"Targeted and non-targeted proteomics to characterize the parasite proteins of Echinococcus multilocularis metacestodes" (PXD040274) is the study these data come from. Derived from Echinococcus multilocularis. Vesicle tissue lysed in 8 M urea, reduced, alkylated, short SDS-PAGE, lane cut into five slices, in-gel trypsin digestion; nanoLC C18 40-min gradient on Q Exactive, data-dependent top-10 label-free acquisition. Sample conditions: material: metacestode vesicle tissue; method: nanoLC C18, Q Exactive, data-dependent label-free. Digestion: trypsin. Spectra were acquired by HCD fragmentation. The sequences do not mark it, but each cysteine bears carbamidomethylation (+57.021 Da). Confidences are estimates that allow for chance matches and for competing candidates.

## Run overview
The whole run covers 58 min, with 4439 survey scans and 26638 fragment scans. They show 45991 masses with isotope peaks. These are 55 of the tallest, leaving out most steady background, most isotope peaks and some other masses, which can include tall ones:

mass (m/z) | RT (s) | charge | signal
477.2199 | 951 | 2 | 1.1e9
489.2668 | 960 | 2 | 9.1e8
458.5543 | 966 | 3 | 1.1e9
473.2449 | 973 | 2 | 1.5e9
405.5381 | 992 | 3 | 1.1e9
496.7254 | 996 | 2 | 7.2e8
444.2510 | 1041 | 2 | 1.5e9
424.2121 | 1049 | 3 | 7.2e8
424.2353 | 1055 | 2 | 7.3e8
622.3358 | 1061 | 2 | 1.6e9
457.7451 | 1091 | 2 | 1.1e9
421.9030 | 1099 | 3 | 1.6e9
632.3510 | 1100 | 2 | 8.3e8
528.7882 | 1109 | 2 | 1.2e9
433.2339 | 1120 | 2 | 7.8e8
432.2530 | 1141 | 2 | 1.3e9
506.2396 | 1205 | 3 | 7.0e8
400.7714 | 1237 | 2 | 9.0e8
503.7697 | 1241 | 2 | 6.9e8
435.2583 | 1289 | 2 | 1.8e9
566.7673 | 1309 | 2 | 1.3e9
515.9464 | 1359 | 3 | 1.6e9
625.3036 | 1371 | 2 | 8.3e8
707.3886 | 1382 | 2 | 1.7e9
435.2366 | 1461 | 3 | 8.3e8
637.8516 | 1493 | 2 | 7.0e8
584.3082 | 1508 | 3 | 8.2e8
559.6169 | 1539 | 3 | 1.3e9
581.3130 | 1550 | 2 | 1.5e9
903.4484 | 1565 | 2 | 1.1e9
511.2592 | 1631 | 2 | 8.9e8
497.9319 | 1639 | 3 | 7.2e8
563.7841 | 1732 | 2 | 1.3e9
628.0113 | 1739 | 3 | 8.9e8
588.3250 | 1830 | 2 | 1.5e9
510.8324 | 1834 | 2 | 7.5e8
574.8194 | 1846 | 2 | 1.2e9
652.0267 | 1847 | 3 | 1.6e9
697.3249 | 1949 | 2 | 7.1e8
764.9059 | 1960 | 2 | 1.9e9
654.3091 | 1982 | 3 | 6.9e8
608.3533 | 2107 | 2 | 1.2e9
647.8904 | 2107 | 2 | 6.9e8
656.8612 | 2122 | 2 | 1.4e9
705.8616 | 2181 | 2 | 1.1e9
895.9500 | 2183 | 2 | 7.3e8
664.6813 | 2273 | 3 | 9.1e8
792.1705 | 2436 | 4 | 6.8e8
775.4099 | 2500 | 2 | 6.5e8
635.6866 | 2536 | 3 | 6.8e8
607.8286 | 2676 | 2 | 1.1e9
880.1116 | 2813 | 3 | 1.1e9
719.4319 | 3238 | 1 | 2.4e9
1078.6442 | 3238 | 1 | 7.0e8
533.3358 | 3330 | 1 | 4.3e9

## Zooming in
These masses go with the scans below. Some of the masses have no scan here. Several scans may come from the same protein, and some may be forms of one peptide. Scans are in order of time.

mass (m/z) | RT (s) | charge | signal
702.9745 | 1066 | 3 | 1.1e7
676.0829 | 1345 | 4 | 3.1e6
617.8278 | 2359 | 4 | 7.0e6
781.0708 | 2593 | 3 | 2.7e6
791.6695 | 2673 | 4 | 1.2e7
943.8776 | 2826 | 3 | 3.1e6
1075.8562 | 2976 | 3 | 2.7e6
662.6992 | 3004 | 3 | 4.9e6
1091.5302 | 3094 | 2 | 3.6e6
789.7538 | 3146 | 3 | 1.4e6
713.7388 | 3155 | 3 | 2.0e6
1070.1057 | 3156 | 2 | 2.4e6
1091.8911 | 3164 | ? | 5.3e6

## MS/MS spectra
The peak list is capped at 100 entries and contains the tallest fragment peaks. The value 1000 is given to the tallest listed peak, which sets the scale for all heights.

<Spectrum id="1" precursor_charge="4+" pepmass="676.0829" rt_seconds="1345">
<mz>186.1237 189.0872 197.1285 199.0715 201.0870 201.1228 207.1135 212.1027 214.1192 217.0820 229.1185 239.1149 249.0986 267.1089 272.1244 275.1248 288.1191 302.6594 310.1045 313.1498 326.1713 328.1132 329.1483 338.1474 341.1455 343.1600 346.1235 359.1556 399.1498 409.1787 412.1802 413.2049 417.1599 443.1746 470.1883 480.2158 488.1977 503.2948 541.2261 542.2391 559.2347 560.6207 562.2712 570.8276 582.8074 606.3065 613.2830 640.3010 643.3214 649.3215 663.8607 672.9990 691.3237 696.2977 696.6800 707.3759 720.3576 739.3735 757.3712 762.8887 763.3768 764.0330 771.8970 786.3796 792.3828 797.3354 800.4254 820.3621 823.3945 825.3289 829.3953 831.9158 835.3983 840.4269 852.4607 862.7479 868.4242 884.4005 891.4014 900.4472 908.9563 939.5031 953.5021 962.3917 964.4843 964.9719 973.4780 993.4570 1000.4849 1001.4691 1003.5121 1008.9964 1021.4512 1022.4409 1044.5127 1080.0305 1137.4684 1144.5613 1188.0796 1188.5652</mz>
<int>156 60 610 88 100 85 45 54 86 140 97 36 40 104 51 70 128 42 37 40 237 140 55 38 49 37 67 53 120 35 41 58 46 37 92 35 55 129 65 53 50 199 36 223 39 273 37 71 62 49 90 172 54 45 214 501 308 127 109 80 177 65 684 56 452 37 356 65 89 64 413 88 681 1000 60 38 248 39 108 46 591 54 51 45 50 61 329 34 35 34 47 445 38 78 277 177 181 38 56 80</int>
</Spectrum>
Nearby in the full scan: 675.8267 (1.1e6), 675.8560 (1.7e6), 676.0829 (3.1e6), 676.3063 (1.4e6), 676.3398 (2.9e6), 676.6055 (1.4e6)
Best match: not identified

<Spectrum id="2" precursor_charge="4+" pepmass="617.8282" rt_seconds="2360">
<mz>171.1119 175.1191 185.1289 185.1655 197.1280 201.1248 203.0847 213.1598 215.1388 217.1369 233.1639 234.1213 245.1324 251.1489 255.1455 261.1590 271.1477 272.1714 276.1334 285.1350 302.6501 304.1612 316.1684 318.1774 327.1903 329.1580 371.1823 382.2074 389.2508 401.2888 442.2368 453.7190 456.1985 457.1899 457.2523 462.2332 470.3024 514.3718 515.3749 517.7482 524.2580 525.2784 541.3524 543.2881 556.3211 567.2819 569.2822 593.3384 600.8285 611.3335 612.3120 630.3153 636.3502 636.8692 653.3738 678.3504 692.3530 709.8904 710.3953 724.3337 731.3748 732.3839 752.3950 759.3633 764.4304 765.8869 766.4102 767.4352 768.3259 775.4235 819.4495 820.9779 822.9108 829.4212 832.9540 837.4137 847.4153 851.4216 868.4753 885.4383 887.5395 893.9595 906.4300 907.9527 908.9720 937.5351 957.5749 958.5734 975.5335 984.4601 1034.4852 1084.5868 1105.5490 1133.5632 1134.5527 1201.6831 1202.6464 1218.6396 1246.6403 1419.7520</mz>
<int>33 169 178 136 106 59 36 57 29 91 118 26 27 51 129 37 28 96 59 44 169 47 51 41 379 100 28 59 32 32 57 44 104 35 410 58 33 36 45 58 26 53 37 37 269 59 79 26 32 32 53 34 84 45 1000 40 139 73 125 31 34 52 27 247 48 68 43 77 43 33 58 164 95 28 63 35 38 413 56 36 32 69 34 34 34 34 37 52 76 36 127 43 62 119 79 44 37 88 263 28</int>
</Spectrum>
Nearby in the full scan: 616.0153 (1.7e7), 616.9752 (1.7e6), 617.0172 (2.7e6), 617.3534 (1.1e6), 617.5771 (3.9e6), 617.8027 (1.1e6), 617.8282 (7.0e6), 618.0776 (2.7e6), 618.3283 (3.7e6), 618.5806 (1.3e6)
Best match: RGDITSEFQVLHFNGLPVGQPR selected as M+1 99%
Peak assignments: y1 at 175.1191, y2 at 272.1714, y4 at 457.2523, y5 at 556.3211, y6 at 653.3738, y6 2+ at 327.1903, y10 at 1084.5868, y11 2+ at 611.3335, b3 at 329.1580, b4 at 442.2368, b5 at 543.2881, b6 at 630.3153, b7 at 759.3633, b8 at 906.4300, b8 2+ at 453.7190, b9 at 1034.4852, b9 2+ at 517.7482, b10 at 1133.5632, b10 2+ at 567.2819, b11 at 1246.6403, b12 2+ at 692.3530, b13 2+ at 765.8869, b14 2+ at 822.9108, b15 2+ at 851.4216, b16 2+ at 907.9527, y2-NH3 at 255.1455, y6-NH3 at 636.3502, b5-H2O at 525.2784, b6-H2O at 612.3120, b7-H2O 2+ at 371.1823, a11 at 1218.6396, internal GL at 171.1119, internal VL-CO at 185.1655, internal PV at 197.1280, internal VL at 213.1598, internal IT at 215.1388, internal LH at 251.1489, internal FQ at 276.1334, internal HF at 285.1350, internal NGLP at 382.2074, internal HFNG at 456.1985

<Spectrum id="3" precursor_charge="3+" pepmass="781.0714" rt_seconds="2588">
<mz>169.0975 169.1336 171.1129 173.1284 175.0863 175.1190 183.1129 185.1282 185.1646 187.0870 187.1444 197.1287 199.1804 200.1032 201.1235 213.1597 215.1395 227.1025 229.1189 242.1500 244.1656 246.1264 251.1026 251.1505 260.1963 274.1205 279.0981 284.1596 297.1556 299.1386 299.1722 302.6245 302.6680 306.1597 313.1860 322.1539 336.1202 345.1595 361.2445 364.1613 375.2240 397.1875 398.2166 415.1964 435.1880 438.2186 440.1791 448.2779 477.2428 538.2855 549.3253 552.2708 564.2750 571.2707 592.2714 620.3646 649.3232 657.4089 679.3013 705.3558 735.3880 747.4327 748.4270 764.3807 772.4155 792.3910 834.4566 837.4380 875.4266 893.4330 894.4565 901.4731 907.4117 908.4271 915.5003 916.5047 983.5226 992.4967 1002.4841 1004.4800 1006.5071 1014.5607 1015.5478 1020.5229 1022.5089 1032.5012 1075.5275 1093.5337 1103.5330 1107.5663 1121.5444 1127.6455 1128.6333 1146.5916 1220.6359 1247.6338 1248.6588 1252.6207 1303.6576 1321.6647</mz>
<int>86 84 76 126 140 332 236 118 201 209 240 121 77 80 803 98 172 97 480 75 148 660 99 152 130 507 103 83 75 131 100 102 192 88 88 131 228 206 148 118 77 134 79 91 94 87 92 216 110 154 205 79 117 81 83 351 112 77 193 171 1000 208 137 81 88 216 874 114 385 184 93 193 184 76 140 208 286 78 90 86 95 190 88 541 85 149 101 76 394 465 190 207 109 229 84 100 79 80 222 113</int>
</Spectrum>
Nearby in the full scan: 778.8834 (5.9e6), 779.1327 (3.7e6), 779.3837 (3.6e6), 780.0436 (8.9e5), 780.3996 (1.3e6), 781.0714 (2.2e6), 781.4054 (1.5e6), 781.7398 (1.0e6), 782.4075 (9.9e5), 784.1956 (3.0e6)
Best match: VEPEHLSDLTLSWVDATSTLK 99%
Peak assignments: y2 at 260.1963, y3 at 361.2445, y4 at 448.2779, y5 at 549.3253, y6 at 620.3646, y7 at 735.3880, y8 at 834.4566, y9 at 1020.5229, y10 at 1107.5663, y11 at 1220.6359, b2 at 229.1189, b5 at 592.2714, b6 at 705.3558, b7 at 792.3910, b8 at 907.4117, b10 at 1121.5444, b12 at 1321.6647, b9-H2O at 1002.4841, b10-H2O at 1103.5330, b10-H2O 2+ at 552.2708, b12-H2O at 1303.6576, b19-H2O 2+ at 1032.5012, a2 at 201.1235, a5 at 564.2750, internal PEH at 364.1613, internal PEHL at 477.2428, internal PEHLSD at 679.3013

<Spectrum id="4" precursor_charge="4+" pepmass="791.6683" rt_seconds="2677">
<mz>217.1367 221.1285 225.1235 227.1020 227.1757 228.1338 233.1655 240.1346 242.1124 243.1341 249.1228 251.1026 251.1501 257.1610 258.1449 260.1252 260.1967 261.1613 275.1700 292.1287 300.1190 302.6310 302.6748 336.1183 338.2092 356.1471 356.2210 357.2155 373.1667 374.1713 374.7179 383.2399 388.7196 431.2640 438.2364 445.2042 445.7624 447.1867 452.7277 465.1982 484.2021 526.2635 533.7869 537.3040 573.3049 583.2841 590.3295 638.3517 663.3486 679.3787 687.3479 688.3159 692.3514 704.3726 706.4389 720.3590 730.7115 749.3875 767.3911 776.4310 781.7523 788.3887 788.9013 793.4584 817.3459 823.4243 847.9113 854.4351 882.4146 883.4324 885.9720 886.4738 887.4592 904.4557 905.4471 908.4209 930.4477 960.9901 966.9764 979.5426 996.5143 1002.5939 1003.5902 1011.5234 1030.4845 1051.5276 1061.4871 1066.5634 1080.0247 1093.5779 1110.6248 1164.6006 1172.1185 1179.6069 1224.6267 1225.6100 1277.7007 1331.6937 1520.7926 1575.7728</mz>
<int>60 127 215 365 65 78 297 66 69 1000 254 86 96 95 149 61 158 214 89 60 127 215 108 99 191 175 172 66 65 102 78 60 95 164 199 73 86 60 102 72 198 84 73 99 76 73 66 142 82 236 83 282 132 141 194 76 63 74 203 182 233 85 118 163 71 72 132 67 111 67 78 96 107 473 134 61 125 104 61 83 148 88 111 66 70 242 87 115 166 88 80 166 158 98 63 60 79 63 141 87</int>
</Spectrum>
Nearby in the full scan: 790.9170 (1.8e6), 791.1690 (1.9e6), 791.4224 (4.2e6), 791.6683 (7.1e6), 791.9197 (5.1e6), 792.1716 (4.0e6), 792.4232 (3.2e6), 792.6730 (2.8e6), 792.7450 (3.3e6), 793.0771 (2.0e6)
Best match: unidentified

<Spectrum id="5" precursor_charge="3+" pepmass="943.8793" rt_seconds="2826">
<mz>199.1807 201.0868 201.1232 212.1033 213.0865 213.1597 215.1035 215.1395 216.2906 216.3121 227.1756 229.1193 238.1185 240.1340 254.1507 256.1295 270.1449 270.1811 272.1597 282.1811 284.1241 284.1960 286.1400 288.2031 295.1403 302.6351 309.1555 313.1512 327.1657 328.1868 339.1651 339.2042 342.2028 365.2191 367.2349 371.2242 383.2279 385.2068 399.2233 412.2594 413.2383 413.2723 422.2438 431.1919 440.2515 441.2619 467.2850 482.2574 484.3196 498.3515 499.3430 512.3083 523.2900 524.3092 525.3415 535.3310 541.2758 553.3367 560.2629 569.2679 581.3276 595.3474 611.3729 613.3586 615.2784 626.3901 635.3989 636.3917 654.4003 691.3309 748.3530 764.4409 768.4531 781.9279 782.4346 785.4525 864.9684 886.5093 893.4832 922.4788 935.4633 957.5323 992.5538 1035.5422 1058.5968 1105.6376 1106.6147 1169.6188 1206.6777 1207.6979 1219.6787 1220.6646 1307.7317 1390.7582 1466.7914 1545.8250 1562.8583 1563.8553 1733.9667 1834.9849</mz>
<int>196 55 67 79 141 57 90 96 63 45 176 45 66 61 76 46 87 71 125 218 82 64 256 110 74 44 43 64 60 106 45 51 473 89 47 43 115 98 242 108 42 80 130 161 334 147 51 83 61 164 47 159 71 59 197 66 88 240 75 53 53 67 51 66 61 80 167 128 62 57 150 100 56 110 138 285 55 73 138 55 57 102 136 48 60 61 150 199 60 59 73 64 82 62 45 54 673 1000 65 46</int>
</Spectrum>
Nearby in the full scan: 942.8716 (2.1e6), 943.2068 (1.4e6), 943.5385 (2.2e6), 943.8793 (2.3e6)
Best match: LLDVAVTPALTGIPSATTLVEEHPLLR selected as M+3 99%
Peak assignments: y2 at 288.2031, y5 at 635.3989, y6 at 764.4409, y7 at 893.4832, y8 at 992.5538, y9 at 1105.6376, y10 at 1206.6777, y11 at 1307.7317, y14 at 1562.8583, y14 2+ at 781.9279, b2 at 227.1756, b3 at 342.2028, b5 at 512.3083, b6 at 611.3729, y14-NH3 at 1545.8250, a2 at 199.1807, internal PSA-H2O at 238.1185, internal AVT-H2O at 254.1507, internal PSA at 256.1295, internal TPA at 270.1449, internal VAV at 270.1811, internal AVT at 272.1597, internal PAL at 282.1811, internal DVA at 286.1400, internal LDV at 328.1868, internal TPAL at 383.2279, internal DVAV at 385.2068, internal LDVA at 399.2233, internal PALTG at 440.2515, internal PALTGI at 553.3367, y14 2+ isotope at 782.4346, y14 isotope at 1563.8553

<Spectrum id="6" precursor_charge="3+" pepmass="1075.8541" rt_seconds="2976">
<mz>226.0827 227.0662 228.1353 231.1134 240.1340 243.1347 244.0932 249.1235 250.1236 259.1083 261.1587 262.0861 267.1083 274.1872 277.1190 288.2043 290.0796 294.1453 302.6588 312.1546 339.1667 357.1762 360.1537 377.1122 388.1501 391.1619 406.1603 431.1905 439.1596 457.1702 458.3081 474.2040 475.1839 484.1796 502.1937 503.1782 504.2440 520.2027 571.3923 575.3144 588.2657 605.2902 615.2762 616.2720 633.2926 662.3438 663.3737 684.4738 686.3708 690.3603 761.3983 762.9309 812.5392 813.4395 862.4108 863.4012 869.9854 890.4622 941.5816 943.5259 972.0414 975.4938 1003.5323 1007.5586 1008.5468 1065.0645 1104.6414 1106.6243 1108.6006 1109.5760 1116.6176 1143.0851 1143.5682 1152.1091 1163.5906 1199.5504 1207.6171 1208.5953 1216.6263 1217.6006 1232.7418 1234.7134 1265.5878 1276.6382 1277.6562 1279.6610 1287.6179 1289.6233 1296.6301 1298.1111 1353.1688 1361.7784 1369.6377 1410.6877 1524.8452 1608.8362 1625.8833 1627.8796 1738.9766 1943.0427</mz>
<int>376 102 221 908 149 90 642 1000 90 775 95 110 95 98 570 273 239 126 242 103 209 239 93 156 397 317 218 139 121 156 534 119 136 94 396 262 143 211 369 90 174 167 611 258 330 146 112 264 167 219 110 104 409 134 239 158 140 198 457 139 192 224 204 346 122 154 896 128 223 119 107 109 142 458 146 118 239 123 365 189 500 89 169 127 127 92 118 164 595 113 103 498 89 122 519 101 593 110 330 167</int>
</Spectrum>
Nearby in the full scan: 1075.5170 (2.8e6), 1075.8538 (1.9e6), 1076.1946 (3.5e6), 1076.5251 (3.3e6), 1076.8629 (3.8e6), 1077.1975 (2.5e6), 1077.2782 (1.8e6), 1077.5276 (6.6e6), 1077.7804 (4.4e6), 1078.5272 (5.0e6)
Best match: EFENLCESSDAGFLTYEKYEQLLGLLR selected as M+1 99%
Peak assignments: y2 at 288.2043, y4 at 458.3081, y5 at 571.3923, y6 at 684.4738, y7 at 812.5392, y8 at 941.5816, y9 at 1104.6414, y10 at 1232.7418, y11 at 1361.7784, y12 at 1524.8452, y12 2+ at 762.9309, y13 at 1625.8833, y13 2+ at 813.4395, y14 at 1738.9766, y14 2+ at 869.9854, y15 2+ at 943.5259, y16 at 1943.0427, y16 2+ at 972.0414, y17 2+ at 1007.5586, y18 2+ at 1065.0645, y19 2+ at 1108.6006, y20 2+ at 1152.1091, y21 2+ at 1216.6263, y22 2+ at 1296.6301, y23 2+ at 1353.1688, b2 at 277.1190, b3 at 406.1603, b4 at 520.2027, b5 at 633.2926, y13-NH3 at 1608.8362, y20-H2O 2+ at 1143.0851, y20-NH3 2+ at 1143.5682, y21-H2O 2+ at 1207.6171, y22-H2O 2+ at 1287.6179, b2-H2O at 259.1083, b3-H2O at 388.1501, b4-H2O at 502.1937, b4-NH3 at 503.1782, b5-H2O at 615.2762, b5-NH3 at 616.2720, a2 at 249.1235, a5 at 605.2902, internal EN-H2O at 226.0827, internal NL at 228.1353, internal EN at 244.0932, internal FL at 261.1587, internal CE-CO at 262.0861, internal CE at 290.0796, internal ENL-H2O at 339.1667, internal ENL at 357.1762, internal CES at 377.1122, internal FEN at 391.1619, internal FENL at 504.2440

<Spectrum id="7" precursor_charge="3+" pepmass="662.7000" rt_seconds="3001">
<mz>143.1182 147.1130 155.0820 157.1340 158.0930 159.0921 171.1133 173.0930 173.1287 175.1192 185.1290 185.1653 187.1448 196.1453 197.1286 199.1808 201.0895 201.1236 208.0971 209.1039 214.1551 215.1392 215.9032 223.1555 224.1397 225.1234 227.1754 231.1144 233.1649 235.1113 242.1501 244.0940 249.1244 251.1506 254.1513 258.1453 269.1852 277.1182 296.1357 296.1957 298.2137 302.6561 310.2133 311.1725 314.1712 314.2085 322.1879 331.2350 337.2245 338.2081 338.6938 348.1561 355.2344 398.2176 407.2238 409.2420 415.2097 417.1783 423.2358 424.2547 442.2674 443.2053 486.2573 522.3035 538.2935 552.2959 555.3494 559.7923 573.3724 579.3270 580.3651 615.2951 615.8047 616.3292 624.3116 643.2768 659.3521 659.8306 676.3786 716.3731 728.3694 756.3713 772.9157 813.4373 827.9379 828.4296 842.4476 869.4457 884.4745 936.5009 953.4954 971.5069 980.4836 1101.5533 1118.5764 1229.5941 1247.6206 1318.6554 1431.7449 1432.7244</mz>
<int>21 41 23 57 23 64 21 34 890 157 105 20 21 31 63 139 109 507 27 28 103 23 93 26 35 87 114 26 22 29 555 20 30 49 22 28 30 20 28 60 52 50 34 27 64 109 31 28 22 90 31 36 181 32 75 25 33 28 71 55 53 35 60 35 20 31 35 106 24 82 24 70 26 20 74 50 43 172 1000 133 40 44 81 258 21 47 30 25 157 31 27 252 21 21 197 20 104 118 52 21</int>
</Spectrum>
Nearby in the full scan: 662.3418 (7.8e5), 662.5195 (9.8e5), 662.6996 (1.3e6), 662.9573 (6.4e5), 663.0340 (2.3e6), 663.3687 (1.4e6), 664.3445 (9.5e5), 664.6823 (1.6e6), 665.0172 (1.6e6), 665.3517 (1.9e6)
Best match: SILQLLAEFSAHPGVTFR 99%
Peak assignments: y1 at 175.1192, y2 at 322.1879, y3 at 423.2358, y4 at 522.3035, y5 at 579.3270, y6 at 676.3786, y6 2+ at 338.6938, y7 at 813.4373, y7 2+ at 407.2238, y8 at 884.4745, y9 at 971.5069, y9 2+ at 486.2573, y10 at 1118.5764, y10 2+ at 559.7923, y11 at 1247.6206, y11 2+ at 624.3116, y12 at 1318.6554, y12 2+ at 659.8306, y13 at 1431.7449, y13 2+ at 716.3731, y14 2+ at 772.9157, b2 at 201.1236, b3 at 314.2085, b4 at 442.2674, b5 at 555.3494, y1-NH3 at 158.0930, y6-NH3 at 659.3521, y7-H2O 2+ at 398.2176, y9-H2O at 953.4954, y10-NH3 at 1101.5533, y11-NH3 2+ at 615.8047, y15-H2O 2+ at 827.9379, y15-NH3 2+ at 828.4296, b3-H2O at 296.1957, b4-H2O at 424.2547, a2 at 173.1287, internal PG at 155.0820, internal LA-CO at 157.1340, internal LA at 185.1290, internal IL-CO at 199.1808, internal AH at 209.1039, internal LQ-CO at 214.1551, internal IL at 227.1754, internal TF-H2O at 231.1144, internal LQ at 242.1501, internal TF at 249.1244, internal PGV at 254.1513, internal GVT at 258.1453, internal EF at 277.1182, internal SAH at 296.1357, internal LLA at 298.2137, internal LAE at 314.1712, internal AEF at 348.1561, internal ILQ at 355.2344, internal FSAH at 443.2053

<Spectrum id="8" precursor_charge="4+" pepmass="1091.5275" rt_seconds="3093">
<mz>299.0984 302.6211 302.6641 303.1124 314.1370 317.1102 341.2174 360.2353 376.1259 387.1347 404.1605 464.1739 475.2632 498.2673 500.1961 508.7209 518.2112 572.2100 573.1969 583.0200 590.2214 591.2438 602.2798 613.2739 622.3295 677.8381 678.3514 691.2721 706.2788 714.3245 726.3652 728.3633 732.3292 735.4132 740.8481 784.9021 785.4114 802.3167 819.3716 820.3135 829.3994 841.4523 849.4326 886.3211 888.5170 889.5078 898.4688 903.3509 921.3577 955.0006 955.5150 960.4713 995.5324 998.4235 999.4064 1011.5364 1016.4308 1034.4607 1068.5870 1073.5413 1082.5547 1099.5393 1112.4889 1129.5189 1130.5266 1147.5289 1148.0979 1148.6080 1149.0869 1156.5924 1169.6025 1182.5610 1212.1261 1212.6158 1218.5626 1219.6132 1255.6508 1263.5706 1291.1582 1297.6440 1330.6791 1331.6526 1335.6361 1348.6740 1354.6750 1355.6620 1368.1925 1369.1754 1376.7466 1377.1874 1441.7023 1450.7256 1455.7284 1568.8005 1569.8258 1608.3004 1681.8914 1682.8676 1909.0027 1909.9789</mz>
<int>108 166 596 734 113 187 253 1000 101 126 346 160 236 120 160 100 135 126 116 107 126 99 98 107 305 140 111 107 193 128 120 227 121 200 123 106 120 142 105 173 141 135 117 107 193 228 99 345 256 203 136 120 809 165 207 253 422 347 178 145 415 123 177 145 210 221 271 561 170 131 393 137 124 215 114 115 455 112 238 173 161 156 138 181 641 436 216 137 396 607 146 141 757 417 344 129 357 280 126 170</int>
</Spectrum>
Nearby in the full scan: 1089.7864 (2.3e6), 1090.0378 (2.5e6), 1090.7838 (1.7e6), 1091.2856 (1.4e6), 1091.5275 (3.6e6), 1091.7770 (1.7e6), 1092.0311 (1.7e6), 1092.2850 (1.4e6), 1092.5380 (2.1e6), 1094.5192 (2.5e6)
Best match: NGMTGETETLIDSNFGN(+0.98)ASQCLLNLLLTGQSSPYLFDGKR 75% or NGMTGETETLIDSNFGNASQCLLN(+0.98)LLLTGQSSPYLFDGKR 5% or other 20%
Peak assignments under the best match: y3 at 360.2353, y4 at 475.2632, y5 at 622.3295, y6 at 735.4132, y7 at 898.4688, y8 at 995.5324, y8 2+ at 498.2673, y9 at 1082.5547, y10 at 1169.6025, y11 at 1297.6440, y12 at 1354.6750, y12 2+ at 677.8381, y13 at 1455.7284, y13 2+ at 728.3633, y14 at 1568.8005, y14 2+ at 784.9021, y15 at 1681.8914, y15 2+ at 841.4523, y17 at 1909.0027, y17 2+ at 955.0006, y18 2+ at 1011.5364, y20 2+ at 1148.0979, y21 2+ at 1212.1261, y22 2+ at 1255.6508, y23 2+ at 1291.1582, y24 2+ at 1348.6740, y25 2+ at 1377.1874, y26 2+ at 1450.7256, b3 at 303.1124, b4 at 404.1605, b6 at 590.2214, b7 at 691.2721, b8 at 820.3135, b9 at 921.3577, b10 at 1034.4607, b11 at 1147.5289, y5-H2O 2+ at 302.6641, y25-H2O 2+ at 1368.1925, y26-H2O 2+ at 1441.7023, b4-NH3 at 387.1347, b6-H2O at 572.2100, b6-NH3 at 573.1969, b8-H2O at 802.3167, b9-H2O at 903.3509, b10-H2O at 1016.4308, b11-H2O at 1129.5189, internal DSN-H2O at 299.0984, internal DSN at 317.1102, internal LLN at 341.2174, internal SQC at 376.1259, internal DSNF at 464.1739, y20 2+ isotope at 1148.6080

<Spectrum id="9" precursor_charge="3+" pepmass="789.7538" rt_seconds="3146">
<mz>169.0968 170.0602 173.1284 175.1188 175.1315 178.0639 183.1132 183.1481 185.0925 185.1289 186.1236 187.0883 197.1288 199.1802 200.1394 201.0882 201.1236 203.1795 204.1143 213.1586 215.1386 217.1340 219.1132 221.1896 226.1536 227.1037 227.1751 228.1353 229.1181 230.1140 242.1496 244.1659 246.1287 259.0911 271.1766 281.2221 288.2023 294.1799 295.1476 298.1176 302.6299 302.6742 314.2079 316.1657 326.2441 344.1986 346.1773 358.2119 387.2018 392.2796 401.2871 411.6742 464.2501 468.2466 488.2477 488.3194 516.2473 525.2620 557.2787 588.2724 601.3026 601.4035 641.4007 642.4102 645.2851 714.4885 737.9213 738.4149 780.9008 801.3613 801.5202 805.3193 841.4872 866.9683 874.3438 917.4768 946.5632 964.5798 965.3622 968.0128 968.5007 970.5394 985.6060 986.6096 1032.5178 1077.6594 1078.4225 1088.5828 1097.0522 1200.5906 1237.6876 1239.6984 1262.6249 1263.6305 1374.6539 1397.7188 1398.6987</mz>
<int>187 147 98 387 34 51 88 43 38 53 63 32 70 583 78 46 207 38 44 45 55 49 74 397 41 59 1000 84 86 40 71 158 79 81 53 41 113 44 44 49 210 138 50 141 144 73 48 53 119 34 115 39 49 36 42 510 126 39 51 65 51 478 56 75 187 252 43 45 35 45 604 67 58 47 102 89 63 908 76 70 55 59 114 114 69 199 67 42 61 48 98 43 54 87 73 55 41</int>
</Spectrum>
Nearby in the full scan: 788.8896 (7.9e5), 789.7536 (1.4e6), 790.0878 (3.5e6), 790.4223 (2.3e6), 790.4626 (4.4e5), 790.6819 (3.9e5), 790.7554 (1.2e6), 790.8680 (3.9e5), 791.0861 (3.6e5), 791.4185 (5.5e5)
Best match: LLVPAFAEECCIYSLLSLLR 99%
Peak assignments: y1 at 175.1188, y2 at 288.2023, y3 at 401.2871, y4 at 488.3194, y5 at 601.4035, y6 at 714.4885, y7 at 801.5202, y8 at 964.5798, y9 at 1077.6594, y10 at 1237.6876, y11 at 1397.7188, b2 at 227.1751, b3 at 326.2441, b6 at 641.4007, b8 at 841.4872, y2-NH3 at 271.1766, y8-H2O at 946.5632, a2 at 199.1802, internal PA at 169.0968, internal SL-CO at 173.1284, internal SL-H2O at 183.1132, internal VP at 197.1288, internal AE at 201.0882, internal SL at 201.1236, internal LV at 213.1586, internal AF at 219.1132, internal EE at 259.0911, internal SLL at 314.2079, internal PAF at 316.1657, internal PAFA at 387.2018, internal PAFAE at 516.2473, internal PAFAEE at 645.2851

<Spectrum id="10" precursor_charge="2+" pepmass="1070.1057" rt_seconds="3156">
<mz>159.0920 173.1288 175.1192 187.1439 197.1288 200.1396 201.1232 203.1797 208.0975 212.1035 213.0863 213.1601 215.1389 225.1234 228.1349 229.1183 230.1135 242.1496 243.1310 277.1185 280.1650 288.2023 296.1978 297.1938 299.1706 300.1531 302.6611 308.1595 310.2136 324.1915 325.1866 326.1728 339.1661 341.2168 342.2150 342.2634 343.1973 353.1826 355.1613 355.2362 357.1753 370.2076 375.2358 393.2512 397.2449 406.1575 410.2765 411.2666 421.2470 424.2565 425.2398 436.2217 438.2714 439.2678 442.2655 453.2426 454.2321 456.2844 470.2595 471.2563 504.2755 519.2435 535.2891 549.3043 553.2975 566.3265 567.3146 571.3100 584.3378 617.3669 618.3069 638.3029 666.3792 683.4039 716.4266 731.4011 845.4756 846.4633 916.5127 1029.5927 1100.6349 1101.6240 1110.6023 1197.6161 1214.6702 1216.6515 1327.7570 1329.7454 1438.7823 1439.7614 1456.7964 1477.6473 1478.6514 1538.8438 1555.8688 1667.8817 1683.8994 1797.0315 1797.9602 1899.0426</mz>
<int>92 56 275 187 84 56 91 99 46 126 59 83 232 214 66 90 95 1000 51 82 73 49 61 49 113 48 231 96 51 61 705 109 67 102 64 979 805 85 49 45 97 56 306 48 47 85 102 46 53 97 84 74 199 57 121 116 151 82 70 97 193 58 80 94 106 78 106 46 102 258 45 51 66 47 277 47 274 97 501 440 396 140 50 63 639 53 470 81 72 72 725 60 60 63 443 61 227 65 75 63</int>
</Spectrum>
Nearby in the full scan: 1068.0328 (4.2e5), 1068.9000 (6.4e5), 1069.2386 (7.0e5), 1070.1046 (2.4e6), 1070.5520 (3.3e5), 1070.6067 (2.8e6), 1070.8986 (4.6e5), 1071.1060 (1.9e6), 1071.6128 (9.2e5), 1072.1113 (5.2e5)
Best match: LQTLQVELNALAEVIESLR 99%
Peak assignments: y1 at 175.1192, y2 at 288.2023, y3 at 375.2358, y4 at 504.2755, y5 at 617.3669, y6 at 716.4266, y7 at 845.4756, y8 at 916.5127, y9 at 1029.5927, y10 at 1100.6349, y11 at 1214.6702, y12 at 1327.7570, y13 at 1456.7964, y14 at 1555.8688, y15 at 1683.8994, y16 at 1797.0315, b2 at 242.1496, b3 at 343.1973, b4 at 456.2844, b5 at 584.3378, b6 at 683.4039, b10 at 1110.6023, y13-H2O at 1438.7823, y13-NH3 at 1439.7614, y14-NH3 at 1538.8438, b2-NH3 at 225.1234, b3-H2O at 325.1866, b3-NH3 at 326.1728, b4-H2O at 438.2714, b5-H2O at 566.3265, b5-NH3 at 567.3146, b6-NH3 at 666.3792, internal SL-CO at 173.1288, internal TL-CO at 187.1439, internal TL-H2O at 197.1288, internal QV-CO at 200.1396, internal SL at 201.1232, internal QT-H2O at 212.1035, internal VI at 213.1601, internal TL at 215.1389, internal QV at 228.1349, internal VE at 229.1183, internal QT at 230.1135, internal LNA at 299.1706, internal AEV at 300.1531, internal QVE-H2O at 339.1661, internal LQV at 341.2168, internal QVE at 357.1753, internal NALA at 370.2076, internal TLQV at 442.2655, internal LQVE at 470.2595, internal QTLQ at 471.2563

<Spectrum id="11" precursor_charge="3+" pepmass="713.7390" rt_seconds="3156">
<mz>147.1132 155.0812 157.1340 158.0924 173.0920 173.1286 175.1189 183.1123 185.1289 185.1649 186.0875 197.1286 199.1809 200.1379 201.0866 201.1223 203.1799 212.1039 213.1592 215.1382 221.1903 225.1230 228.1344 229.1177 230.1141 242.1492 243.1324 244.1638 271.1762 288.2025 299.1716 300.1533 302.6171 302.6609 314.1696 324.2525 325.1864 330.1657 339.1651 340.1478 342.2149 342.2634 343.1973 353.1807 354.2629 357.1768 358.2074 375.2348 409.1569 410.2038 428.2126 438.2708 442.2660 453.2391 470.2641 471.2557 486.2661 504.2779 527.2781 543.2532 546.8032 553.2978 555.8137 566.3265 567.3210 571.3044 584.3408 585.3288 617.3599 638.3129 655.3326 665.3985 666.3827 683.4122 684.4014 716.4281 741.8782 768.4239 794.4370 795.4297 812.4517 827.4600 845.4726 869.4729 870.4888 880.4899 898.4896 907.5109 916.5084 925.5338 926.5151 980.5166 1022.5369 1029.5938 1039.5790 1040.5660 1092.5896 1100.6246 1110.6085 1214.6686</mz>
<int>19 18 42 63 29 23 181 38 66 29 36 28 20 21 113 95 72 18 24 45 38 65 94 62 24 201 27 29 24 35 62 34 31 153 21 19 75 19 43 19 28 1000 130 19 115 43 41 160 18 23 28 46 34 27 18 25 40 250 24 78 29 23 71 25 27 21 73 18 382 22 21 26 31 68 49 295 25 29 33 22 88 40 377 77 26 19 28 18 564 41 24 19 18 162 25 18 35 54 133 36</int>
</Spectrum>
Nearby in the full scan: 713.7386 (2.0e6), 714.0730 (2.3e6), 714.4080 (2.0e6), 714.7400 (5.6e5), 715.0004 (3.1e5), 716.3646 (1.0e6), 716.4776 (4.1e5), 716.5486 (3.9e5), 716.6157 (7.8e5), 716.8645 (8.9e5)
Same neutral mass as scan 10, in a different charge state and at about the same time. The peaks in common include that scan's y4, y5, y6, y7, y8, y9, y10 and y11.
Best match: LQTLQVELNALAEVIESLR 99%
Peak assignments: y1 at 175.1189, y2 at 288.2025, y3 at 375.2348, y4 at 504.2779, y5 at 617.3599, y6 at 716.4281, y7 at 845.4726, y8 at 916.5084, y9 at 1029.5938, y10 at 1100.6246, y11 at 1214.6686, b2 at 242.1492, b3 at 343.1973, b5 at 584.3408, b6 at 683.4122, b7 at 812.4517, b8 at 925.5338, b9 at 1039.5790, b10 at 1110.6085, y1-NH3 at 158.0924, y2-NH3 at 271.1762, y3-NH3 at 358.2074, y4-H2O at 486.2661, y7-H2O at 827.4600, y8-H2O at 898.4896, b2-NH3 at 225.1230, b3-H2O at 325.1864, b4-H2O at 438.2708, b5-H2O at 566.3265, b6-H2O at 665.3985, b6-NH3 at 666.3827, b7-H2O at 794.4370, b7-NH3 at 795.4297, internal AL-CO at 157.1340, internal AE-CO at 173.0920, internal SL-CO at 173.1286, internal SL-H2O at 183.1123, internal AL at 185.1289, internal VI-CO at 185.1649, internal NA at 186.0875, internal TL-H2O at 197.1286, internal QV-CO at 200.1379, internal AE at 201.0866, internal SL at 201.1223, internal QT-H2O at 212.1039, internal VI at 213.1592, internal TL at 215.1382, internal QV at 228.1344, internal VE at 229.1177, internal QT at 230.1141, internal EL at 243.1324, internal LNA at 299.1716, internal AEV at 300.1533, internal LAE at 314.1696, internal IES at 330.1657, internal QVE-H2O at 339.1651, internal QVE at 357.1768, internal ELNA at 428.2126, internal TLQV at 442.2660, internal LQVE at 470.2641, internal QTLQ at 471.2557

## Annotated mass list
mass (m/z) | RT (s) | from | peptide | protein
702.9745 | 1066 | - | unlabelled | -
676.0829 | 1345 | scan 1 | unlabelled | -
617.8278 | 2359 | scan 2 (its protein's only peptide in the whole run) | RGDITSEFQVLHFNGLPVGQPR selected as M+1 | Ubiquitin carboxyl-terminal hydrolase MINDY (A0A068YJP6) (rests on one peptide)
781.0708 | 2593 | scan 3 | VEPEHLSDLTLSWVDATSTLK | Apoptosis inhibitor 5 (A0A068Y6Z1)
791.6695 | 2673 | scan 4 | unlabelled | -
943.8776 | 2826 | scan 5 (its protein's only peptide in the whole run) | LLDVAVTPALTGIPSATTLVEEHPLLR selected as M+3 | Valine--tRNA ligase, mitochondrial (A0A068Y0I6) (rests on one peptide)
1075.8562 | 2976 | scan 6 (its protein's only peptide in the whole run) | EFENLCESSDAGFLTYEKYEQLLGLLR selected as M+1 | Ubiquitin carboxyl-terminal hydrolase MINDY (A0A068YJP6) (rests on one peptide)
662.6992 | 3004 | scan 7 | SILQLLAEFSAHPGVTFR | Apoptosis inhibitor 5 (A0A068Y6Z1)
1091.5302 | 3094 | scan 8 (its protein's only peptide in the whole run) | NGMTGETETLIDSNFGN(+0.98)ASQCLLNLLLTGQSSPYLFDGKR (uncertain) | Ubiquitin carboxyl-terminal hydrolase MINDY (A0A068YJP6), if the peptide is right (rests on one peptide)
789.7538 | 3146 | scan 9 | LLVPAFAEECCIYSLLSLLR | Apoptosis inhibitor 5 (A0A068Y6Z1)
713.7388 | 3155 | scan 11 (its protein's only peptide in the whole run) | LQTLQVELNALAEVIESLR | Valine--tRNA ligase, mitochondrial (A0A068Y0I6) (rests on one peptide)
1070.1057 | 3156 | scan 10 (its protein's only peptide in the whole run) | LQTLQVELNALAEVIESLR | Valine--tRNA ligase, mitochondrial (A0A068Y0I6) (rests on one peptide)
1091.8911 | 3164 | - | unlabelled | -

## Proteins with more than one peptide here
- Scans 2 and 6: 2 peptides of Ubiquitin carboxyl-terminal hydrolase MINDY (EmuJ_001011700, A0A068YJP6). These scans cover residues 269-295 and 335-356 of its 450 residues. Scan 8 may belong here too.
- Scans 3, 7 and 9: 3 peptides of Apoptosis inhibitor 5 (EmuJ_000788700, A0A068Y6Z1). These scans cover residues 287-304, 344-363 and 449-469 of its 520 residues.
- Scans 5, 10 and 11: 2 peptides of Valine--tRNA ligase, mitochondrial (EmuJ_000527000, A0A068Y0I6). These scans cover residues 1093-1138 of its 1277 residues.